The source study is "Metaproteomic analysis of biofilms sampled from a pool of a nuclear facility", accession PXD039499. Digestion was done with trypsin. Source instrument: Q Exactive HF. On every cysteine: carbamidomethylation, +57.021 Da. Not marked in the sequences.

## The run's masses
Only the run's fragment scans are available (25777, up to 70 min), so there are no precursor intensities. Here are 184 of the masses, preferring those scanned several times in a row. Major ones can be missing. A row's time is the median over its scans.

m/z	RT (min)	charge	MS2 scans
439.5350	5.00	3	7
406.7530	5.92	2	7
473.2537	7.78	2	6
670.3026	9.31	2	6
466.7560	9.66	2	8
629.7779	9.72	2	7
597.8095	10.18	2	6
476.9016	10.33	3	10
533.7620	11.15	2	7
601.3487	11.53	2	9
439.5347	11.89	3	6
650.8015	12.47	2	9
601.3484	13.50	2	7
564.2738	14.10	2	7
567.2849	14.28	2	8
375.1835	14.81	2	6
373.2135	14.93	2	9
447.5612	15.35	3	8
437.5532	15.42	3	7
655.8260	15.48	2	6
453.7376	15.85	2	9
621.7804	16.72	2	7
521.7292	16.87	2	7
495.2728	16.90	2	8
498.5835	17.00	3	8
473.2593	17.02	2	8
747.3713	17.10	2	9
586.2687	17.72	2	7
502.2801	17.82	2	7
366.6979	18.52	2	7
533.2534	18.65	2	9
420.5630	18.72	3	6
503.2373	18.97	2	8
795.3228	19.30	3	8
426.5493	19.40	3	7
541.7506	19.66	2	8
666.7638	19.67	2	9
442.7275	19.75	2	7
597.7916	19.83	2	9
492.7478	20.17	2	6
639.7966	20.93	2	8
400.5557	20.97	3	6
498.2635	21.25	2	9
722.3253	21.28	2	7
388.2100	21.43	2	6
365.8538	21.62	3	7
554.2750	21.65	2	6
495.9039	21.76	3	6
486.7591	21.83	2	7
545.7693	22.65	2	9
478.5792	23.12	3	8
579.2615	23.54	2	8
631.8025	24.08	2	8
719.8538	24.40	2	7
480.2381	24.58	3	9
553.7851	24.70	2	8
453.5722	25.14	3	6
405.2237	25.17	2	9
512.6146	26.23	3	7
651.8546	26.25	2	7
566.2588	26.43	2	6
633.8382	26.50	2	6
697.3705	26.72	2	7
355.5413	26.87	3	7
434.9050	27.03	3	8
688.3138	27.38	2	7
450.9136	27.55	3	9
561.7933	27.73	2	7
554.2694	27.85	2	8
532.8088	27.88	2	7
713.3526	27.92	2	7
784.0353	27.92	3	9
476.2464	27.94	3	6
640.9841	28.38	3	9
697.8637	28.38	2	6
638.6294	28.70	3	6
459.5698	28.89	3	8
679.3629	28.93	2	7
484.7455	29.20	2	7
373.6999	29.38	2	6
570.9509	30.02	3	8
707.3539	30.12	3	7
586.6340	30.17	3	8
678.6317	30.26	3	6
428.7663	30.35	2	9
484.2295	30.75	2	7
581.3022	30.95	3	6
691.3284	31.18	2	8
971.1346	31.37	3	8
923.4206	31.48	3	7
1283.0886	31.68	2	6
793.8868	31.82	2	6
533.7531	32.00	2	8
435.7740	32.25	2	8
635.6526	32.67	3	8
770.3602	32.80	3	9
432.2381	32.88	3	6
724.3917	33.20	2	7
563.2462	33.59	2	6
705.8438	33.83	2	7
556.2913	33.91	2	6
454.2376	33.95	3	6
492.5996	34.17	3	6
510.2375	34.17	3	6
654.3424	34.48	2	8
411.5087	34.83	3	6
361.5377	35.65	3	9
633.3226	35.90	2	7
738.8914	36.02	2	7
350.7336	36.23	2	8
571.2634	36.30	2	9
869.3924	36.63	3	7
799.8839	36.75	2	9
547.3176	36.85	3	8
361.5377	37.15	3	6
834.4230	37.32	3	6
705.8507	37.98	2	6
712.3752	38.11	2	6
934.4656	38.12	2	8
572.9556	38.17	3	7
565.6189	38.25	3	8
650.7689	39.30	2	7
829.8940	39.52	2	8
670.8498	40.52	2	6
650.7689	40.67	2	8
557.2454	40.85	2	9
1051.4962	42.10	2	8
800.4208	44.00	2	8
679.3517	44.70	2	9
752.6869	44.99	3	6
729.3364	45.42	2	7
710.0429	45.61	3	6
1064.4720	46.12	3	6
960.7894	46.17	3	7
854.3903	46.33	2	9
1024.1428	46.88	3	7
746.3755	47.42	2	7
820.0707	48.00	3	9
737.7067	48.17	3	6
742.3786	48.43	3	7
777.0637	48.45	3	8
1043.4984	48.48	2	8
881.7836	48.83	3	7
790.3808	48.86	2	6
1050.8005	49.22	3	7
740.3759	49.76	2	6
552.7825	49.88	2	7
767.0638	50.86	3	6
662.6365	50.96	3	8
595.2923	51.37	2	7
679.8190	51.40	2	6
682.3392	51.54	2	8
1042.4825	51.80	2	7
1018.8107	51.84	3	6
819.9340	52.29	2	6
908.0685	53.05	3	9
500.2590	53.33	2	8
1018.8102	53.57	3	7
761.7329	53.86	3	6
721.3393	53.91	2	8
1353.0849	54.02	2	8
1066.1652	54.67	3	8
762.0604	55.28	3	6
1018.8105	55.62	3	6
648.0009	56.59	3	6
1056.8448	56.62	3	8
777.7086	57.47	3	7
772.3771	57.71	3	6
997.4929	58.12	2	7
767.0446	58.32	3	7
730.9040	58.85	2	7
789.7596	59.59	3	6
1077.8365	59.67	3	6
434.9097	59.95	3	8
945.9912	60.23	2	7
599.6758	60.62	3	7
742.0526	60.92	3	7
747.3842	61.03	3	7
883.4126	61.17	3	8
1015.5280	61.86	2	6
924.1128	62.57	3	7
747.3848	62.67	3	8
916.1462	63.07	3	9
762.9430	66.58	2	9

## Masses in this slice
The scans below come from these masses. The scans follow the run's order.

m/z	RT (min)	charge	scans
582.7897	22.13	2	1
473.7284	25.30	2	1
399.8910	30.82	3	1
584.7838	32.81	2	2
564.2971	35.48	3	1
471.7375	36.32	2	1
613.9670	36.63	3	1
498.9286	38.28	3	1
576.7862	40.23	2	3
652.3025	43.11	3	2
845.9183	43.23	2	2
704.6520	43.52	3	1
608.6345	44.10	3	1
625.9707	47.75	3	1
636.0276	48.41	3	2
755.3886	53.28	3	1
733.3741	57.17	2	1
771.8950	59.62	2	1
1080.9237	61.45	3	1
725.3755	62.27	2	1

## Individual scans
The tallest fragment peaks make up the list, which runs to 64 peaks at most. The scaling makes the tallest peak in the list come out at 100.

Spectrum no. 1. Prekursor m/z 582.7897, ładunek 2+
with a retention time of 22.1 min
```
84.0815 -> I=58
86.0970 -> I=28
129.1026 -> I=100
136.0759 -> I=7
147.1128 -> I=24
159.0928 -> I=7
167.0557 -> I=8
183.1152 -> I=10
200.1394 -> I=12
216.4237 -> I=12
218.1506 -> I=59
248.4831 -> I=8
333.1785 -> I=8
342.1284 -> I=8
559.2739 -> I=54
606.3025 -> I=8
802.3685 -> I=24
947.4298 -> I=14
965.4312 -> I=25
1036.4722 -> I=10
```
Fragment matches: imm(K-NH3) (84.0815) | y1-H2O (129.1026) | imm(Y) (136.0759) | y1 (147.1128) | imm(W) (159.0928) | b2-NH3 (183.1152) | b2 (200.1394) | y2 (218.1506) | y3 (333.1785) | PED internal (342.1284) | y5 (559.2739) | b5 (606.3025) | y7 (802.3685) | b8 (947.4298) | y8 (965.4312) | y9 (1036.4722)
Likeliest peptide: KAYGWPEDAK (prob. 99%)

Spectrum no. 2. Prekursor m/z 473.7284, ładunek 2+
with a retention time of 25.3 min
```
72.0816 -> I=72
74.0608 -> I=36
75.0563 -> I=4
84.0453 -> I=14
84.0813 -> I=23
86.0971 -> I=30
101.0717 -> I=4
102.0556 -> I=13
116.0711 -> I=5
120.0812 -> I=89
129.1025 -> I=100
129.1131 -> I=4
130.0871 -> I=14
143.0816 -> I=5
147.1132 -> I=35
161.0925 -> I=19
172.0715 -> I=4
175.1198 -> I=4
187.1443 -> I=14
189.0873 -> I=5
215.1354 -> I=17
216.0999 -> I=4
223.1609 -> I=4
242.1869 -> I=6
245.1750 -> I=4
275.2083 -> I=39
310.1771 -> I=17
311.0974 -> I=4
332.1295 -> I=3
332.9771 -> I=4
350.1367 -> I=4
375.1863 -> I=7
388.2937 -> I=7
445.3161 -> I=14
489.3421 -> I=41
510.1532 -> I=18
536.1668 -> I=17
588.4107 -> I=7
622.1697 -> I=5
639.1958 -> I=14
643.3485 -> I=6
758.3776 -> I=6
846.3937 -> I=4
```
Fragment matches: imm(V) (72.0816) | a1 (74.0608) | imm(K-NH3) (84.0813) | imm(F) (120.0812) | y1-H2O (129.1025) | y1-NH3 (130.0871) | y1 (147.1132) | a2 (161.0925) | b2 (189.0873) | y2 (310.1771) | DSF internal (350.1367) | y5 (643.3485) | y6 (758.3776)
Likeliest peptide: TSDSFVYK (prob. 70%)

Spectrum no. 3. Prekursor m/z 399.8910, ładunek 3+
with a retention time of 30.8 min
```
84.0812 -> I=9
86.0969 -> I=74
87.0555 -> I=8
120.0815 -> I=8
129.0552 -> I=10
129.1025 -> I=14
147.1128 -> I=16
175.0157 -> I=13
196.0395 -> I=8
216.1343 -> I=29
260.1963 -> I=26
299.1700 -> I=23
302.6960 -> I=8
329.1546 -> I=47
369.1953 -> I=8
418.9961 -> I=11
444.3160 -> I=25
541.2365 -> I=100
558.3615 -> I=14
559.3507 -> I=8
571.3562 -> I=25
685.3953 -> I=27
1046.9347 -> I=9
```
Fragment matches: imm(K-NH3) (84.0812) | imm(L/I) (86.0969) | imm(N) (87.0555) | y1-H2O (129.1025) | y1 (147.1128) | y2 (260.1963) | NAL internal (299.1700) | b3 (329.1546) | y4 (444.3160) | b5 (541.2365) | y5 (558.3615)
Likeliest peptide: GRDPDVNALLK (prob. 99%)

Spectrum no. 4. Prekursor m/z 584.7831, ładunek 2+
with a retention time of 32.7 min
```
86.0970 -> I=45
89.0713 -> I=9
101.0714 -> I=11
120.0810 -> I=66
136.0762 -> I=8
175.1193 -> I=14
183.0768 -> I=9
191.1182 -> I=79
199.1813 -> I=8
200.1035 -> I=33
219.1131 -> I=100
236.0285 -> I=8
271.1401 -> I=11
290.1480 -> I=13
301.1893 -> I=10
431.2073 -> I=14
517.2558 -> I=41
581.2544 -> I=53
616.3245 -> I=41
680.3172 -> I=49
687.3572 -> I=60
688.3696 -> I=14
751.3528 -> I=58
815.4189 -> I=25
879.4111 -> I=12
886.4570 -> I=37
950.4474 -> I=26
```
Fragment matches: imm(Q) (101.0714) | imm(F) (120.0810) | y1 (175.1193) | a2 (191.1182) | AQ internal (200.1035) | b2 (219.1131) | AQA internal (271.1401) | b3 (290.1480) | y5 (581.2544) | y6 (680.3172) | y7-CH4SO (687.3572) | y7 (751.3528) | y8-CH4SO (815.4189) | y8 (879.4111) | y9 (950.4474)
Likeliest peptide: AFAQAVGM[Oxidation]MAR (prob. 50%); alternatively AFAQAVGMM[Oxidation]AR (prob. 50%)

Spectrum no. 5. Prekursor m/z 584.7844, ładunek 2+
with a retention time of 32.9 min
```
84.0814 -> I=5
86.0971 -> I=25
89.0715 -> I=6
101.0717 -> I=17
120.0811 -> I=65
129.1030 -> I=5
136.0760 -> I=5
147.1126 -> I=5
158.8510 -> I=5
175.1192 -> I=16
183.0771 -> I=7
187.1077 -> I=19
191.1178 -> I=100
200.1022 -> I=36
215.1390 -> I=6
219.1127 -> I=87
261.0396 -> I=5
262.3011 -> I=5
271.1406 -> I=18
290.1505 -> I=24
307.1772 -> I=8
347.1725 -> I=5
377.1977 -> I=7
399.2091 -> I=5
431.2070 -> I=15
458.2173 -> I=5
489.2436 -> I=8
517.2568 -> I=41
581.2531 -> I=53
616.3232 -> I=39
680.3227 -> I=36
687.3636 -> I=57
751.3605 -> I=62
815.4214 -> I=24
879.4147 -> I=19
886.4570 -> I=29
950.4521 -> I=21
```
Fragment matches: imm(Q) (101.0717) | imm(F) (120.0811) | y1 (175.1192) | a2 (191.1178) | AQ internal (200.1022) | b2 (219.1127) | AQA internal (271.1406) | b3 (290.1505) | FAQ internal (347.1725) | y3 (377.1977) | b5 (489.2436) | y5-CH4SO (517.2568) | y5 (581.2531) | y6-CH4SO (616.3232) | y6 (680.3227) | y7-CH4SO (687.3636) | y7 (751.3605) | y8-CH4SO (815.4214) | y8 (879.4147) | y9-CH4SO (886.4570) | y9 (950.4521)
Likeliest peptide: AFAQAVGM[Oxidation]MAR (prob. 85%); alternatively AFAQAVGMM[Oxidation]AR (prob. 15%)

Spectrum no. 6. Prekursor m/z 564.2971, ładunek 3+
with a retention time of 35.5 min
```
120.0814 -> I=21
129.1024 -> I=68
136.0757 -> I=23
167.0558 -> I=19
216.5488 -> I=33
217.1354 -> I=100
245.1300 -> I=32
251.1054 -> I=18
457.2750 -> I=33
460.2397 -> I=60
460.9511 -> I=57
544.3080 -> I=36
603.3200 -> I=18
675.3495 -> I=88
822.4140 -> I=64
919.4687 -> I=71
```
Fragment matches: imm(F) (120.0814) | y1-H2O (129.1024) | a2 (217.1354) | b2 (245.1300) | y5 (457.2750) | y9^2+ (460.2397) | y6 (544.3080) | b5 (603.3200) | y7 (675.3495) | y8 (822.4140) | y9 (919.4687)
Likeliest peptide: MLKTEPAPFMSPAAAK with an M+1 precursor (prob. 90%)

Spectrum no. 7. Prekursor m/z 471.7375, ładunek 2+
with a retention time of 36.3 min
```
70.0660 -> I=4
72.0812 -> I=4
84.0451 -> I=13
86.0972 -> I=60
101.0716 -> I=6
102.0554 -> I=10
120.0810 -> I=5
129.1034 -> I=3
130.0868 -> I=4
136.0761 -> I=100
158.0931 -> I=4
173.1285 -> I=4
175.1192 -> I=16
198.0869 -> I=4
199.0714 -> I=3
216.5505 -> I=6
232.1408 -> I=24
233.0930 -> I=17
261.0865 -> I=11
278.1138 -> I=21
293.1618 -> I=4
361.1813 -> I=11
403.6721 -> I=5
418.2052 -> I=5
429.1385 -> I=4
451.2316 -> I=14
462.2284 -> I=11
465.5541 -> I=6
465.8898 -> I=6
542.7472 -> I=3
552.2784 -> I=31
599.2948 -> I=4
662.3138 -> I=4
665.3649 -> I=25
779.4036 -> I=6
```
Fragment matches: imm(E-H2O) (84.0451) | imm(L/I) (86.0972) | imm(E) (102.0554) | imm(F) (120.0810) | imm(Y) (136.0761) | y1-NH3 (158.0931) | y1 (175.1192) | b2-NH3 (261.0865) | b2 (278.1138) | y3 (451.2316) | y4 (552.2784) | y5 (665.3649) | y6 (779.4036)
Likeliest peptide: YNLTFER (prob. 99%)

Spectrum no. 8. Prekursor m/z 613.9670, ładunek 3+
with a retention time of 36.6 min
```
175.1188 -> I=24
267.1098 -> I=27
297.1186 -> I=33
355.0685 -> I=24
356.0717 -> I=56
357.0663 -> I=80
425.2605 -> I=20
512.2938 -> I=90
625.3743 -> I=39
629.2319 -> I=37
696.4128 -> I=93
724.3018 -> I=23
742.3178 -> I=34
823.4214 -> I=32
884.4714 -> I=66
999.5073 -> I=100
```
Fragment matches: y1 (175.1188) | b2 (267.1098) | y3 (425.2605) | y4 (512.2938) | y5 (625.3743) | b6 (629.2319) | y6 (696.4128) | b7-H2O (724.3018) | b7 (742.3178) | y8 (884.4714) | y9 (999.5073)
Likeliest peptide: EHSM[Oxidation]GAIVDGMALSHLR (prob. 99%)

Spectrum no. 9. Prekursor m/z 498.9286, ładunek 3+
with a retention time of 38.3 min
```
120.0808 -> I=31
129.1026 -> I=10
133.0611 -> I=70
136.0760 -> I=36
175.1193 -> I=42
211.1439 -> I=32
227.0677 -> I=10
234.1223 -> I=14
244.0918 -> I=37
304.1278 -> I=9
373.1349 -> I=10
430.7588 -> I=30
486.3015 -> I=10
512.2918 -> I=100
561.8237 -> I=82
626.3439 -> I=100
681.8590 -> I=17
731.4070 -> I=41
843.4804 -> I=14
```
Fragment matches: imm(F) (120.0808) | imm(Y) (136.0760) | y1 (175.1193) | b2-NH3 (227.0677) | b2 (244.0918) | b3 (373.1349) | y7^2+ (430.7588) | y4 (486.3015) | y8^2+ (512.2918) | y9^2+ (561.8237) | y10^2+ (626.3439) | y11-NH3^2+ (681.8590) | y7-NH3 (843.4804)
Likeliest peptide: DQEVYFARPTLR (prob. 99%)

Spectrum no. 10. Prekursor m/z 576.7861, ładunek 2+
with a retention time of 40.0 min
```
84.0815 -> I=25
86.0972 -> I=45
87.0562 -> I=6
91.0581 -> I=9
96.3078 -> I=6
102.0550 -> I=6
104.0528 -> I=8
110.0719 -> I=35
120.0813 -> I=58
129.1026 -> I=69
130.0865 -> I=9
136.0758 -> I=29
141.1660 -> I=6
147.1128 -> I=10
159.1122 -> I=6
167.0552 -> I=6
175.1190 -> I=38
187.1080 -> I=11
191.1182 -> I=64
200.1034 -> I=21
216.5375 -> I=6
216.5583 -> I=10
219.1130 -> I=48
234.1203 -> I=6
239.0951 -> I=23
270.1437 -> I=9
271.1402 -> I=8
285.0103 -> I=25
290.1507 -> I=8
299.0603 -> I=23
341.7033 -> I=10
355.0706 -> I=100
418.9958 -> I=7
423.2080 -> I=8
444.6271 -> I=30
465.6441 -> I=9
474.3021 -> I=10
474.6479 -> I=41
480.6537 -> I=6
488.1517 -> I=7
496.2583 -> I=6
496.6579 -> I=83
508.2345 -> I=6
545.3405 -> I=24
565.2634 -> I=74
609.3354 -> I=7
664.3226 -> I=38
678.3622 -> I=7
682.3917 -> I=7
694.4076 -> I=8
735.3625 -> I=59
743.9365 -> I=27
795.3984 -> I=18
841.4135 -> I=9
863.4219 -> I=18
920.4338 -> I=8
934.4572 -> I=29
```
Against scan 5, the neutral mass is about 16.00 Da lighter. Recurring here: scan 5's b2, b3 and y1. Moved by the same mass: scan 5's y5 to 565.2634, y6 to 664.3226, y7 to 735.3625, y8 to 863.4219, y9 to 934.4572.
Fragment matches: imm(M) (104.0528) | imm(F) (120.0813) | y1 (175.1190) | a2 (191.1182) | b2 (219.1130) | AQA internal (271.1402) | b3 (290.1507) | y4 (508.2345) | y5 (565.2634) | y6 (664.3226) | y7 (735.3625) | y8 (863.4219) | y9 (934.4572)
Likeliest peptide: AFAQAVGMMAR (prob. 99%)

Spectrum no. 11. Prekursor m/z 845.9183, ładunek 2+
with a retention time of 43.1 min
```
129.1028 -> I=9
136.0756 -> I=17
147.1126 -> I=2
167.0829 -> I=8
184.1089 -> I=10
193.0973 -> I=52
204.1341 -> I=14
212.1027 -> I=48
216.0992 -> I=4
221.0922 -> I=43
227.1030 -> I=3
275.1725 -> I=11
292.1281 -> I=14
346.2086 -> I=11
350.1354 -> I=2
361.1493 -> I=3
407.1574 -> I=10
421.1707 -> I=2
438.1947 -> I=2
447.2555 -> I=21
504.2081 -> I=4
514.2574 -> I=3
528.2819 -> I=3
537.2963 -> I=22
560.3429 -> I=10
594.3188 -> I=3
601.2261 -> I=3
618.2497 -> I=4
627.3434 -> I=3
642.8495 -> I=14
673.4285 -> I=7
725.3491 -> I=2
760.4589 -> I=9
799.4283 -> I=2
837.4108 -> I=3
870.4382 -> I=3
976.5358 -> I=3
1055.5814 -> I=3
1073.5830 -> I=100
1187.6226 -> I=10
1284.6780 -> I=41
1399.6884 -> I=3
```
Fragment matches: y1-H2O (129.1028) | imm(Y) (136.0756) | y1 (147.1126) | PN-CO internal (184.1089) | a2 (193.0973) | y2 (204.1341) | PN internal (212.1027) | b2 (221.0922) | PE internal (227.1030) | y3 (275.1725) | b3 (292.1281) | y4 (346.2086) | YAD internal (350.1354) | b4 (407.1574) | y5 (447.2555) | b5 (504.2081) | y11-H2O^2+ (528.2819) | y11^2+ (537.2963) | y6 (560.3429) | y12^2+ (594.3188) | b6-NH3 (601.2261) | b6 (618.2497) | y13^2+ (642.8495) | y7 (673.4285) | y8 (760.4589) | prec-NH3^2+ (837.4108) | y10 (976.5358) | y11-H2O (1055.5814) | y11 (1073.5830) | y12 (1187.6226) | y13 (1284.6780) | y14 (1399.6884)
Likeliest peptide: GYADPNPESSLITAAGK (prob. 99%)

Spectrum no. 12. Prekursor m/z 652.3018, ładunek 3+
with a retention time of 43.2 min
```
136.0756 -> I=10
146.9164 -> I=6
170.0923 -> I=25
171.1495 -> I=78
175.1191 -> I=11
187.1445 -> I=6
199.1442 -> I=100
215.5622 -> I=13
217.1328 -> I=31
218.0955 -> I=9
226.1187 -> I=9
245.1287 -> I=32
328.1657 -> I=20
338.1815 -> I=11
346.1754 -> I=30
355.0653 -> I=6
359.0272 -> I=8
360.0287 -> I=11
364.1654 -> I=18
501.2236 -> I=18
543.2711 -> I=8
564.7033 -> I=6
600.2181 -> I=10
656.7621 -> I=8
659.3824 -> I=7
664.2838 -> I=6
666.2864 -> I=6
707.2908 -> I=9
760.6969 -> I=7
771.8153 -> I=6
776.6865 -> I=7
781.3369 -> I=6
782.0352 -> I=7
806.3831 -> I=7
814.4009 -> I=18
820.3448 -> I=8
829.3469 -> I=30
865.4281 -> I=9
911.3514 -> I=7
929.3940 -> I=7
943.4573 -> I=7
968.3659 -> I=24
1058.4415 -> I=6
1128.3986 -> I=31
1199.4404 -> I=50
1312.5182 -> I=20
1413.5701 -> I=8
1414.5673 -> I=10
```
Fragment matches: imm(Y) (136.0756) | a2 (171.1495) | b2 (199.1442) | PF-CO internal (217.1328) | PF internal (245.1287) | PFT-H2O internal (328.1657) | PFT internal (346.1754) | y3 (364.1654) | y4 (501.2236) | y9^2+ (564.7033) | y10^2+ (600.2181) | y11^2+ (656.7621) | y5 (664.2838) | y12^2+ (707.2908) | y13-H2O^2+ (771.8153) | y14-H2O^2+ (820.3448) | y14^2+ (829.3469) | y7 (911.3514) | y8 (968.3659) | y9 (1128.3986) | y10 (1199.4404) | y11 (1312.5182) | y12 (1413.5701) | y12 isotope (1414.5673)
Likeliest peptide: VVVPFTIACGSCYHCGK (prob. 99%)

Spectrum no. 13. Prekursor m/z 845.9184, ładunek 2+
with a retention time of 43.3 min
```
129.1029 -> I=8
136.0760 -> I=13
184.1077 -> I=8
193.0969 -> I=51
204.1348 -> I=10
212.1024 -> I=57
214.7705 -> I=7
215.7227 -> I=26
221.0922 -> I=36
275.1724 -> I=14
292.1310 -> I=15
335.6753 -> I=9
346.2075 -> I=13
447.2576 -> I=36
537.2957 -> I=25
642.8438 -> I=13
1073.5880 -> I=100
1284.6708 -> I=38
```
The same precursor as scan 11 and at about the same time. Recurring here: that scan's y2, y3, y4, y5, y11, y11^2+, y13 and y13^2+.
Fragment matches: y1-H2O (129.1029) | imm(Y) (136.0760) | PN-CO internal (184.1077) | a2 (193.0969) | y2 (204.1348) | PN internal (212.1024) | b2 (221.0922) | y3 (275.1724) | b3 (292.1310) | y4 (346.2075) | y5 (447.2576) | y11^2+ (537.2957) | y13^2+ (642.8438) | y11 (1073.5880) | y13 (1284.6708)
Likeliest peptide: GYADPNPESSLITAAGK (prob. 99%)

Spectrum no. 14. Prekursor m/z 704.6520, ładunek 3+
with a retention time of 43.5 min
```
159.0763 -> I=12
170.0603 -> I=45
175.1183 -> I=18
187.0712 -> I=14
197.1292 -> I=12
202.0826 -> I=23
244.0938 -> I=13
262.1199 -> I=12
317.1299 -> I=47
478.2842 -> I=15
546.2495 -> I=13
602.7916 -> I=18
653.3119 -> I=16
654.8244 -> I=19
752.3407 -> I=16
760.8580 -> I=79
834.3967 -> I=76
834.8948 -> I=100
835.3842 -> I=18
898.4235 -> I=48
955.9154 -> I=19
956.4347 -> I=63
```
Fragment matches: y1 (175.1183) | b2 (202.0826) | DQ internal (244.0938) | FN internal (262.1199) | y3 (478.2842) | y8^2+ (546.2495) | y9^2+ (602.7916) | y10^2+ (653.3119) | y12-NH3^2+ (752.3407) | y12^2+ (760.8580) | y13^2+ (834.3967) | y13^2+ isotope (834.8948) | y14^2+ (898.4235)
Likeliest peptide: SNDQFNTTIYGYDDRFR (prob. 99%)

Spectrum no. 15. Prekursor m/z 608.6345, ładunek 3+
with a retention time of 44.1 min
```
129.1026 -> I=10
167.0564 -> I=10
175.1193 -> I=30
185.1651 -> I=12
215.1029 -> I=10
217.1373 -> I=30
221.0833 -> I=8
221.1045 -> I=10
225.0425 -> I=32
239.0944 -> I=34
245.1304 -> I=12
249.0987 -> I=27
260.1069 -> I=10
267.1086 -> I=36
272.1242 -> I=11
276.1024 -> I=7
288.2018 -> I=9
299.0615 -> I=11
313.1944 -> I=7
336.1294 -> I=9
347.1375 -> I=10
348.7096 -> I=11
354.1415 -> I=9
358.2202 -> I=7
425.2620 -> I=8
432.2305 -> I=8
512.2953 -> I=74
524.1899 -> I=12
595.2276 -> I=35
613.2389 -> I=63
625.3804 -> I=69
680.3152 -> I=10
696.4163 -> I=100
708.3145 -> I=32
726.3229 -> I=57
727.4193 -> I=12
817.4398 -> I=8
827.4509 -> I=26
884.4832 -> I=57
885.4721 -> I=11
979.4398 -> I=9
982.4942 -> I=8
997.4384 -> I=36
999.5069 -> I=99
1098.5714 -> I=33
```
Against scan 8, this peptide measures about 16.00 Da lighter. The peaks in common include scan 8's b2, y1, y3, y4, y5, y6, y8 and y9. Shifted by that mass: that scan's b6 to 613.2389, b7 to 726.3229.
Fragment matches: y1 (175.1193) | VD internal (215.1029) | b2-H2O (249.0987) | MGA internal (260.1069) | b2 (267.1086) | VDG internal (272.1242) | SMG internal (276.1024) | y2 (288.2018) | y5^2+ (313.1944) | b3-H2O (336.1294) | SMGA internal (347.1375) | y6^2+ (348.7096) | b3 (354.1415) | y3 (425.2620) | y4 (512.2953) | b5-H2O (524.1899) | b6-H2O (595.2276) | b6 (613.2389) | y5 (625.3804) | y6 (696.4163) | b7-H2O (708.3145) | b7 (726.3229) | y7 (827.4509) | y8 (884.4832) | b10-H2O (979.4398) | b10 (997.4384) | y9 (999.5069) | y10 (1098.5714)
Likeliest peptide: EHSMGAIVDGMALSHLR (prob. 99%)

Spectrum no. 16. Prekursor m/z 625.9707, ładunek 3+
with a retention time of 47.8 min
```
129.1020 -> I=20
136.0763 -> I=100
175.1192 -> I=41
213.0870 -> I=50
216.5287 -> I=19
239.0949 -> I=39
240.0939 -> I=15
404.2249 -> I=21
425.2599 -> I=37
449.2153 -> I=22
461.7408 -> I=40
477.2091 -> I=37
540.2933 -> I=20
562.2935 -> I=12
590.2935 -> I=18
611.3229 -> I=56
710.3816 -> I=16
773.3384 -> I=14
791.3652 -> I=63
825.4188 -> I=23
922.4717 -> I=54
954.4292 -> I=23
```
Fragment matches: imm(Y) (136.0763) | y1 (175.1192) | PD internal (213.0870) | y3 (425.2599) | a4 (449.2153) | y8^2+ (461.7408) | b4 (477.2091) | y4 (540.2933) | a5 (562.2935) | b5 (590.2935) | y5 (611.3229) | y6 (710.3816) | b7 (791.3652) | y7 (825.4188) | y8 (922.4717) | b8 (954.4292)
Likeliest peptide: [Gln->pyro-Glu]-QLDHLSNYPDVADHLR (prob. 99%)

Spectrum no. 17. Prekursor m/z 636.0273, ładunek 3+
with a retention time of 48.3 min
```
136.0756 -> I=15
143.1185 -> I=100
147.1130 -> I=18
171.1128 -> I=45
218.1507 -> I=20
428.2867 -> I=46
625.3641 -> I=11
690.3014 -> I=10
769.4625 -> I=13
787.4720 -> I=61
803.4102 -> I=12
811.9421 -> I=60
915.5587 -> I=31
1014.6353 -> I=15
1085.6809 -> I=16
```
Fragment matches: imm(Y) (136.0756) | a2 (143.1185) | y1 (147.1130) | b2 (171.1128) | y2 (218.1507) | y4 (428.2867) | y7 (787.4720) | y15^2+ (811.9421) | y8 (915.5587) | y9 (1014.6353) | y10 (1085.6809)
Likeliest peptide: GLLGSETYAVKPVYPLAK (prob. 99%)

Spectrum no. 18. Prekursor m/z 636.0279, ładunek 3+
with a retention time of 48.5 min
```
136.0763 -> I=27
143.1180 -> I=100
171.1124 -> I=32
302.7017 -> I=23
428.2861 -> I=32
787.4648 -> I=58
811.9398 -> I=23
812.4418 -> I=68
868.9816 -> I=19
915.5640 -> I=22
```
The same precursor as scan 17 and at about the same time. Shared peaks include that scan's b2, y4, y7, y8 and y15^2+.
Fragment matches: imm(Y) (136.0763) | a2 (143.1180) | b2 (171.1124) | y4 (428.2861) | y7 (787.4648) | y15^2+ (811.9398) | y8 (915.5640)
Likeliest peptide: GLLGSETYAVKPVYPLAK (prob. 90%)

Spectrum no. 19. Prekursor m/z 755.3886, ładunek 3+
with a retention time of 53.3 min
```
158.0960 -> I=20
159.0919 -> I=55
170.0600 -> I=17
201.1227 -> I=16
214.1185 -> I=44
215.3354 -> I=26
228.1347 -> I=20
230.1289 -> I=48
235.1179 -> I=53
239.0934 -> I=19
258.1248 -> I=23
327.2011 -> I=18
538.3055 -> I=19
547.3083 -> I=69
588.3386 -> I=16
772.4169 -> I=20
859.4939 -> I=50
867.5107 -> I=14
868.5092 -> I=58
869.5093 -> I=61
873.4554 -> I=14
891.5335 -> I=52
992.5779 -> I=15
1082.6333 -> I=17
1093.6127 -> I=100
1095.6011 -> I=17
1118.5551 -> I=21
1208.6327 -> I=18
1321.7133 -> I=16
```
Fragment matches: imm(W) (159.0919) | LS internal (201.1227) | a2 (230.1289) | PH internal (235.1179) | b2 (258.1248) | y11-H2O^2+ (538.3055) | y11^2+ (547.3083) | y6 (588.3386) | y9 (859.4939) | y11 (1093.6127) | y12 (1208.6327) | y13 (1321.7133)
Likeliest peptide: WAADEAGQILDPHTGIALSAAR with an M+1 precursor (prob. 90%)

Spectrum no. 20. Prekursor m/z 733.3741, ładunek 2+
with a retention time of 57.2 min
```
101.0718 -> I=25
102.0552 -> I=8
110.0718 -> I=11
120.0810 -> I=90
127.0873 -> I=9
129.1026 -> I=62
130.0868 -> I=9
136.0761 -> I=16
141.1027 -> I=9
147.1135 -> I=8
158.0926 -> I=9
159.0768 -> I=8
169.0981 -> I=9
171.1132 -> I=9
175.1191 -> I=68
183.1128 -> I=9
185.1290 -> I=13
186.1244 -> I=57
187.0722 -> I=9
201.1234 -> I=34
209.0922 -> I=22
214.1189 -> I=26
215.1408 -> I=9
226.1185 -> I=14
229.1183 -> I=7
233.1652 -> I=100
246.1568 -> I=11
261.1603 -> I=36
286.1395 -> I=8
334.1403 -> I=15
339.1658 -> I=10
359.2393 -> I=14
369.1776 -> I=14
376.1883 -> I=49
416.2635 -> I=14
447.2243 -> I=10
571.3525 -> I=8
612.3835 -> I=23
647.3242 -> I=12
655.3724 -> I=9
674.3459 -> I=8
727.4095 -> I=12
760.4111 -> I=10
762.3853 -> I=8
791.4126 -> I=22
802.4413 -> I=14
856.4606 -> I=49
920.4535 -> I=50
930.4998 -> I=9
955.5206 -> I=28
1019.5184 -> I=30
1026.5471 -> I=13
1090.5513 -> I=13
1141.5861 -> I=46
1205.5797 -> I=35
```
Fragment matches: imm(E) (102.0552) | imm(F) (120.0810) | y1-NH3 (158.0926) | DA-CO internal (159.0768) | AV internal (171.1132) | y1 (175.1191) | LA internal (185.1290) | DA internal (187.0722) | VE-CO internal (201.1234) | VE internal (229.1183) | a2 (233.1652) | y2 (246.1568) | b2 (261.1603) | DAV internal (286.1395) | FDA internal (334.1403) | y3 (359.2393) | b3 (376.1883) | y4 (416.2635) | b4 (447.2243) | y6-CH4SO (612.3835) | y7-CH4SO (727.4095) | y7 (791.4126) | y8 (920.4535) | y9-CH4SO (955.5206) | y9 (1019.5184) | y10 (1090.5513) | y11-CH4SO (1141.5861) | y11 (1205.5797)
Likeliest peptide: LFDAVEDM[Oxidation]LGLAR (prob. 99%)

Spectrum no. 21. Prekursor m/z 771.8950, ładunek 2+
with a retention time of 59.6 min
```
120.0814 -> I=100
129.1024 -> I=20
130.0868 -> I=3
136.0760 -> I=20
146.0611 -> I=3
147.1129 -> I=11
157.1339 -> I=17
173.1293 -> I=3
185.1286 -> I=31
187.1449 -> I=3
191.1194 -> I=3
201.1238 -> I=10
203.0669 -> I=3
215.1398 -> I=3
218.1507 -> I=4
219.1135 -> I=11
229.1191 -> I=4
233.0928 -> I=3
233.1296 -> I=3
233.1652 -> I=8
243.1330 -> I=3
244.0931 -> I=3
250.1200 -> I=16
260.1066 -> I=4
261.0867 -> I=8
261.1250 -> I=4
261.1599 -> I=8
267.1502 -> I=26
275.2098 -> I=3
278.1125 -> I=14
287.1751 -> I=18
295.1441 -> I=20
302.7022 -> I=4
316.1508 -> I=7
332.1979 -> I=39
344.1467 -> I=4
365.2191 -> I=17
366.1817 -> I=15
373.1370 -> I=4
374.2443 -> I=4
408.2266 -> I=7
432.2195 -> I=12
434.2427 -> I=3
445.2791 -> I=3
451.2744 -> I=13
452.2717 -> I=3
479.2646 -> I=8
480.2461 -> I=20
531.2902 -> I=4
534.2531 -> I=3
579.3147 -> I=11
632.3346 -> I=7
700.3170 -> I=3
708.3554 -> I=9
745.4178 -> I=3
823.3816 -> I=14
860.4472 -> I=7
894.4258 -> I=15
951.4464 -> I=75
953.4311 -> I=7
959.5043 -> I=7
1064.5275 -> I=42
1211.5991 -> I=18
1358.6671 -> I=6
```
Fragment matches: imm(F) (120.0814) | y1-H2O (129.1024) | y1-NH3 (130.0868) | y1 (147.1129) | a2 (157.1339) | b2 (185.1286) | AF-CO internal (191.1194) | y2-NH3 (201.1238) | y2 (218.1507) | AF internal (219.1135) | EV internal (229.1191) | FL-CO internal (233.1652) | GAD internal (244.0931) | FL internal (261.1599) | FF-CO internal (267.1502) | FF internal (295.1441) | b3 (332.1979) | DEV internal (344.1467) | y3 (365.2191) | AFF internal (366.1817) | GADE internal (373.1370) | FFL internal (408.2266) | a4 (451.2744) | b4 (479.2646) | y4 (480.2461) | y5 (579.3147) | y6 (708.3554) | y7 (823.3816) | y8 (894.4258) | y9 (951.4464) | y10 (1064.5275) | y11 (1211.5991) | y12 (1358.6671)
Likeliest peptide: LAFFLGADEVDFAK (prob. 99%)

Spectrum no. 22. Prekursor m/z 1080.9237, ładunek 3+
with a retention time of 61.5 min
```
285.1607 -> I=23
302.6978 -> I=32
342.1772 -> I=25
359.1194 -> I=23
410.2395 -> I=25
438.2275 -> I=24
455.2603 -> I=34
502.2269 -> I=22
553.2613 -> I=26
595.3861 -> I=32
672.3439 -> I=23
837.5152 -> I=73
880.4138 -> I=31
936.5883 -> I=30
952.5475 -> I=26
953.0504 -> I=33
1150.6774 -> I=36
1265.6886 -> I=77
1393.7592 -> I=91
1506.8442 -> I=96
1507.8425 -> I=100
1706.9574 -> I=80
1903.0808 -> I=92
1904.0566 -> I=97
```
Fragment matches: b4 (342.1772) | QDD internal (359.1194) | b5-NH3 (438.2275) | b5 (455.2603) | b6-NH3 (553.2613) | y5 (595.3861) | y7 (837.5152) | b8 (880.4138) | y8 (936.5883) | y10 (1150.6774) | y12 (1393.7592) | y13 (1506.8442) | y13 isotope (1507.8425) | y15 (1706.9574) | y17 (1903.0808)
Likeliest peptide: GLGNIDFYLGASQPVSIIQDDVVLEHVVLK with an M+2 precursor (prob. 90%)

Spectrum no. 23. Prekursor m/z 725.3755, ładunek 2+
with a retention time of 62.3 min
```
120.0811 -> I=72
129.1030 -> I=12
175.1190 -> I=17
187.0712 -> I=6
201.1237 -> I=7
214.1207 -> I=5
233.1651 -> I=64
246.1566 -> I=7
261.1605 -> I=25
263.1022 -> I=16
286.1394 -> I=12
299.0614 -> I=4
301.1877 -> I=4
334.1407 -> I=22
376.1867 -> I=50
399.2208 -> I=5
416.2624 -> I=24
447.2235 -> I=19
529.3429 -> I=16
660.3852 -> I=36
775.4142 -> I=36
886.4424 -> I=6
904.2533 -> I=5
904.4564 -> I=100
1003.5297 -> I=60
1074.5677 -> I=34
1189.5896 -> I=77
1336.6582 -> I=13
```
Compared with scan 20, the neutral mass is about 16.00 Da lighter. Recurring here: scan 20's b2, b3, b4, y1, y2 and y4. Moved by the same mass: that scan's y7 to 775.4142, y8 to 904.4564, y9 to 1003.5297, y10 to 1074.5677, y11 to 1189.5896.
Fragment matches: imm(F) (120.0811) | y1 (175.1190) | DA internal (187.0712) | a2 (233.1651) | y2 (246.1566) | b2 (261.1605) | FD internal (263.1022) | DAV internal (286.1394) | FDA internal (334.1407) | b3 (376.1867) | y4 (416.2624) | b4 (447.2235) | y5 (529.3429) | y6 (660.3852) | y7 (775.4142) | y8-H2O (886.4424) | y8 (904.4564) | y9 (1003.5297) | y10 (1074.5677) | y11 (1189.5896) | y12 (1336.6582)
Likeliest peptide: LFDAVEDMLGLAR (prob. 99%)

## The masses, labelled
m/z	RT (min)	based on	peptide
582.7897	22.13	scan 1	KAYGWPEDAK
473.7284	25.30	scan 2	TSDSFVYK (uncertain)
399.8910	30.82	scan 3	GRDPDVNALLK
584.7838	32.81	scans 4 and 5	AFAQAVGM[Oxidation]MAR (site uncertain)
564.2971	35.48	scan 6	MLKTEPAPFMSPAAAK with an M+1 precursor
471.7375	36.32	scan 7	YNLTFER
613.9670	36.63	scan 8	EHSM[Oxidation]GAIVDGMALSHLR
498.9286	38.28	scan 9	DQEVYFARPTLR
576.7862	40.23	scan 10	AFAQAVGMMAR
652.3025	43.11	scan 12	VVVPFTIACGSCYHCGK
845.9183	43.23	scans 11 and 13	GYADPNPESSLITAAGK
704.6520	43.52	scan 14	SNDQFNTTIYGYDDRFR
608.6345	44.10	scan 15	EHSMGAIVDGMALSHLR
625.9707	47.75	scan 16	[Gln->pyro-Glu]-QLDHLSNYPDVADHLR
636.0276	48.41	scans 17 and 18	GLLGSETYAVKPVYPLAK
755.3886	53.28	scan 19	WAADEAGQILDPHTGIALSAAR with an M+1 precursor
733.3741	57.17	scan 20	LFDAVEDM[Oxidation]LGLAR
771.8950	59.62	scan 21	LAFFLGADEVDFAK
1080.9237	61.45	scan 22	GLGNIDFYLGASQPVSIIQDDVVLEHVVLK with an M+2 precursor
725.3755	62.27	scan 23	LFDAVEDMLGLAR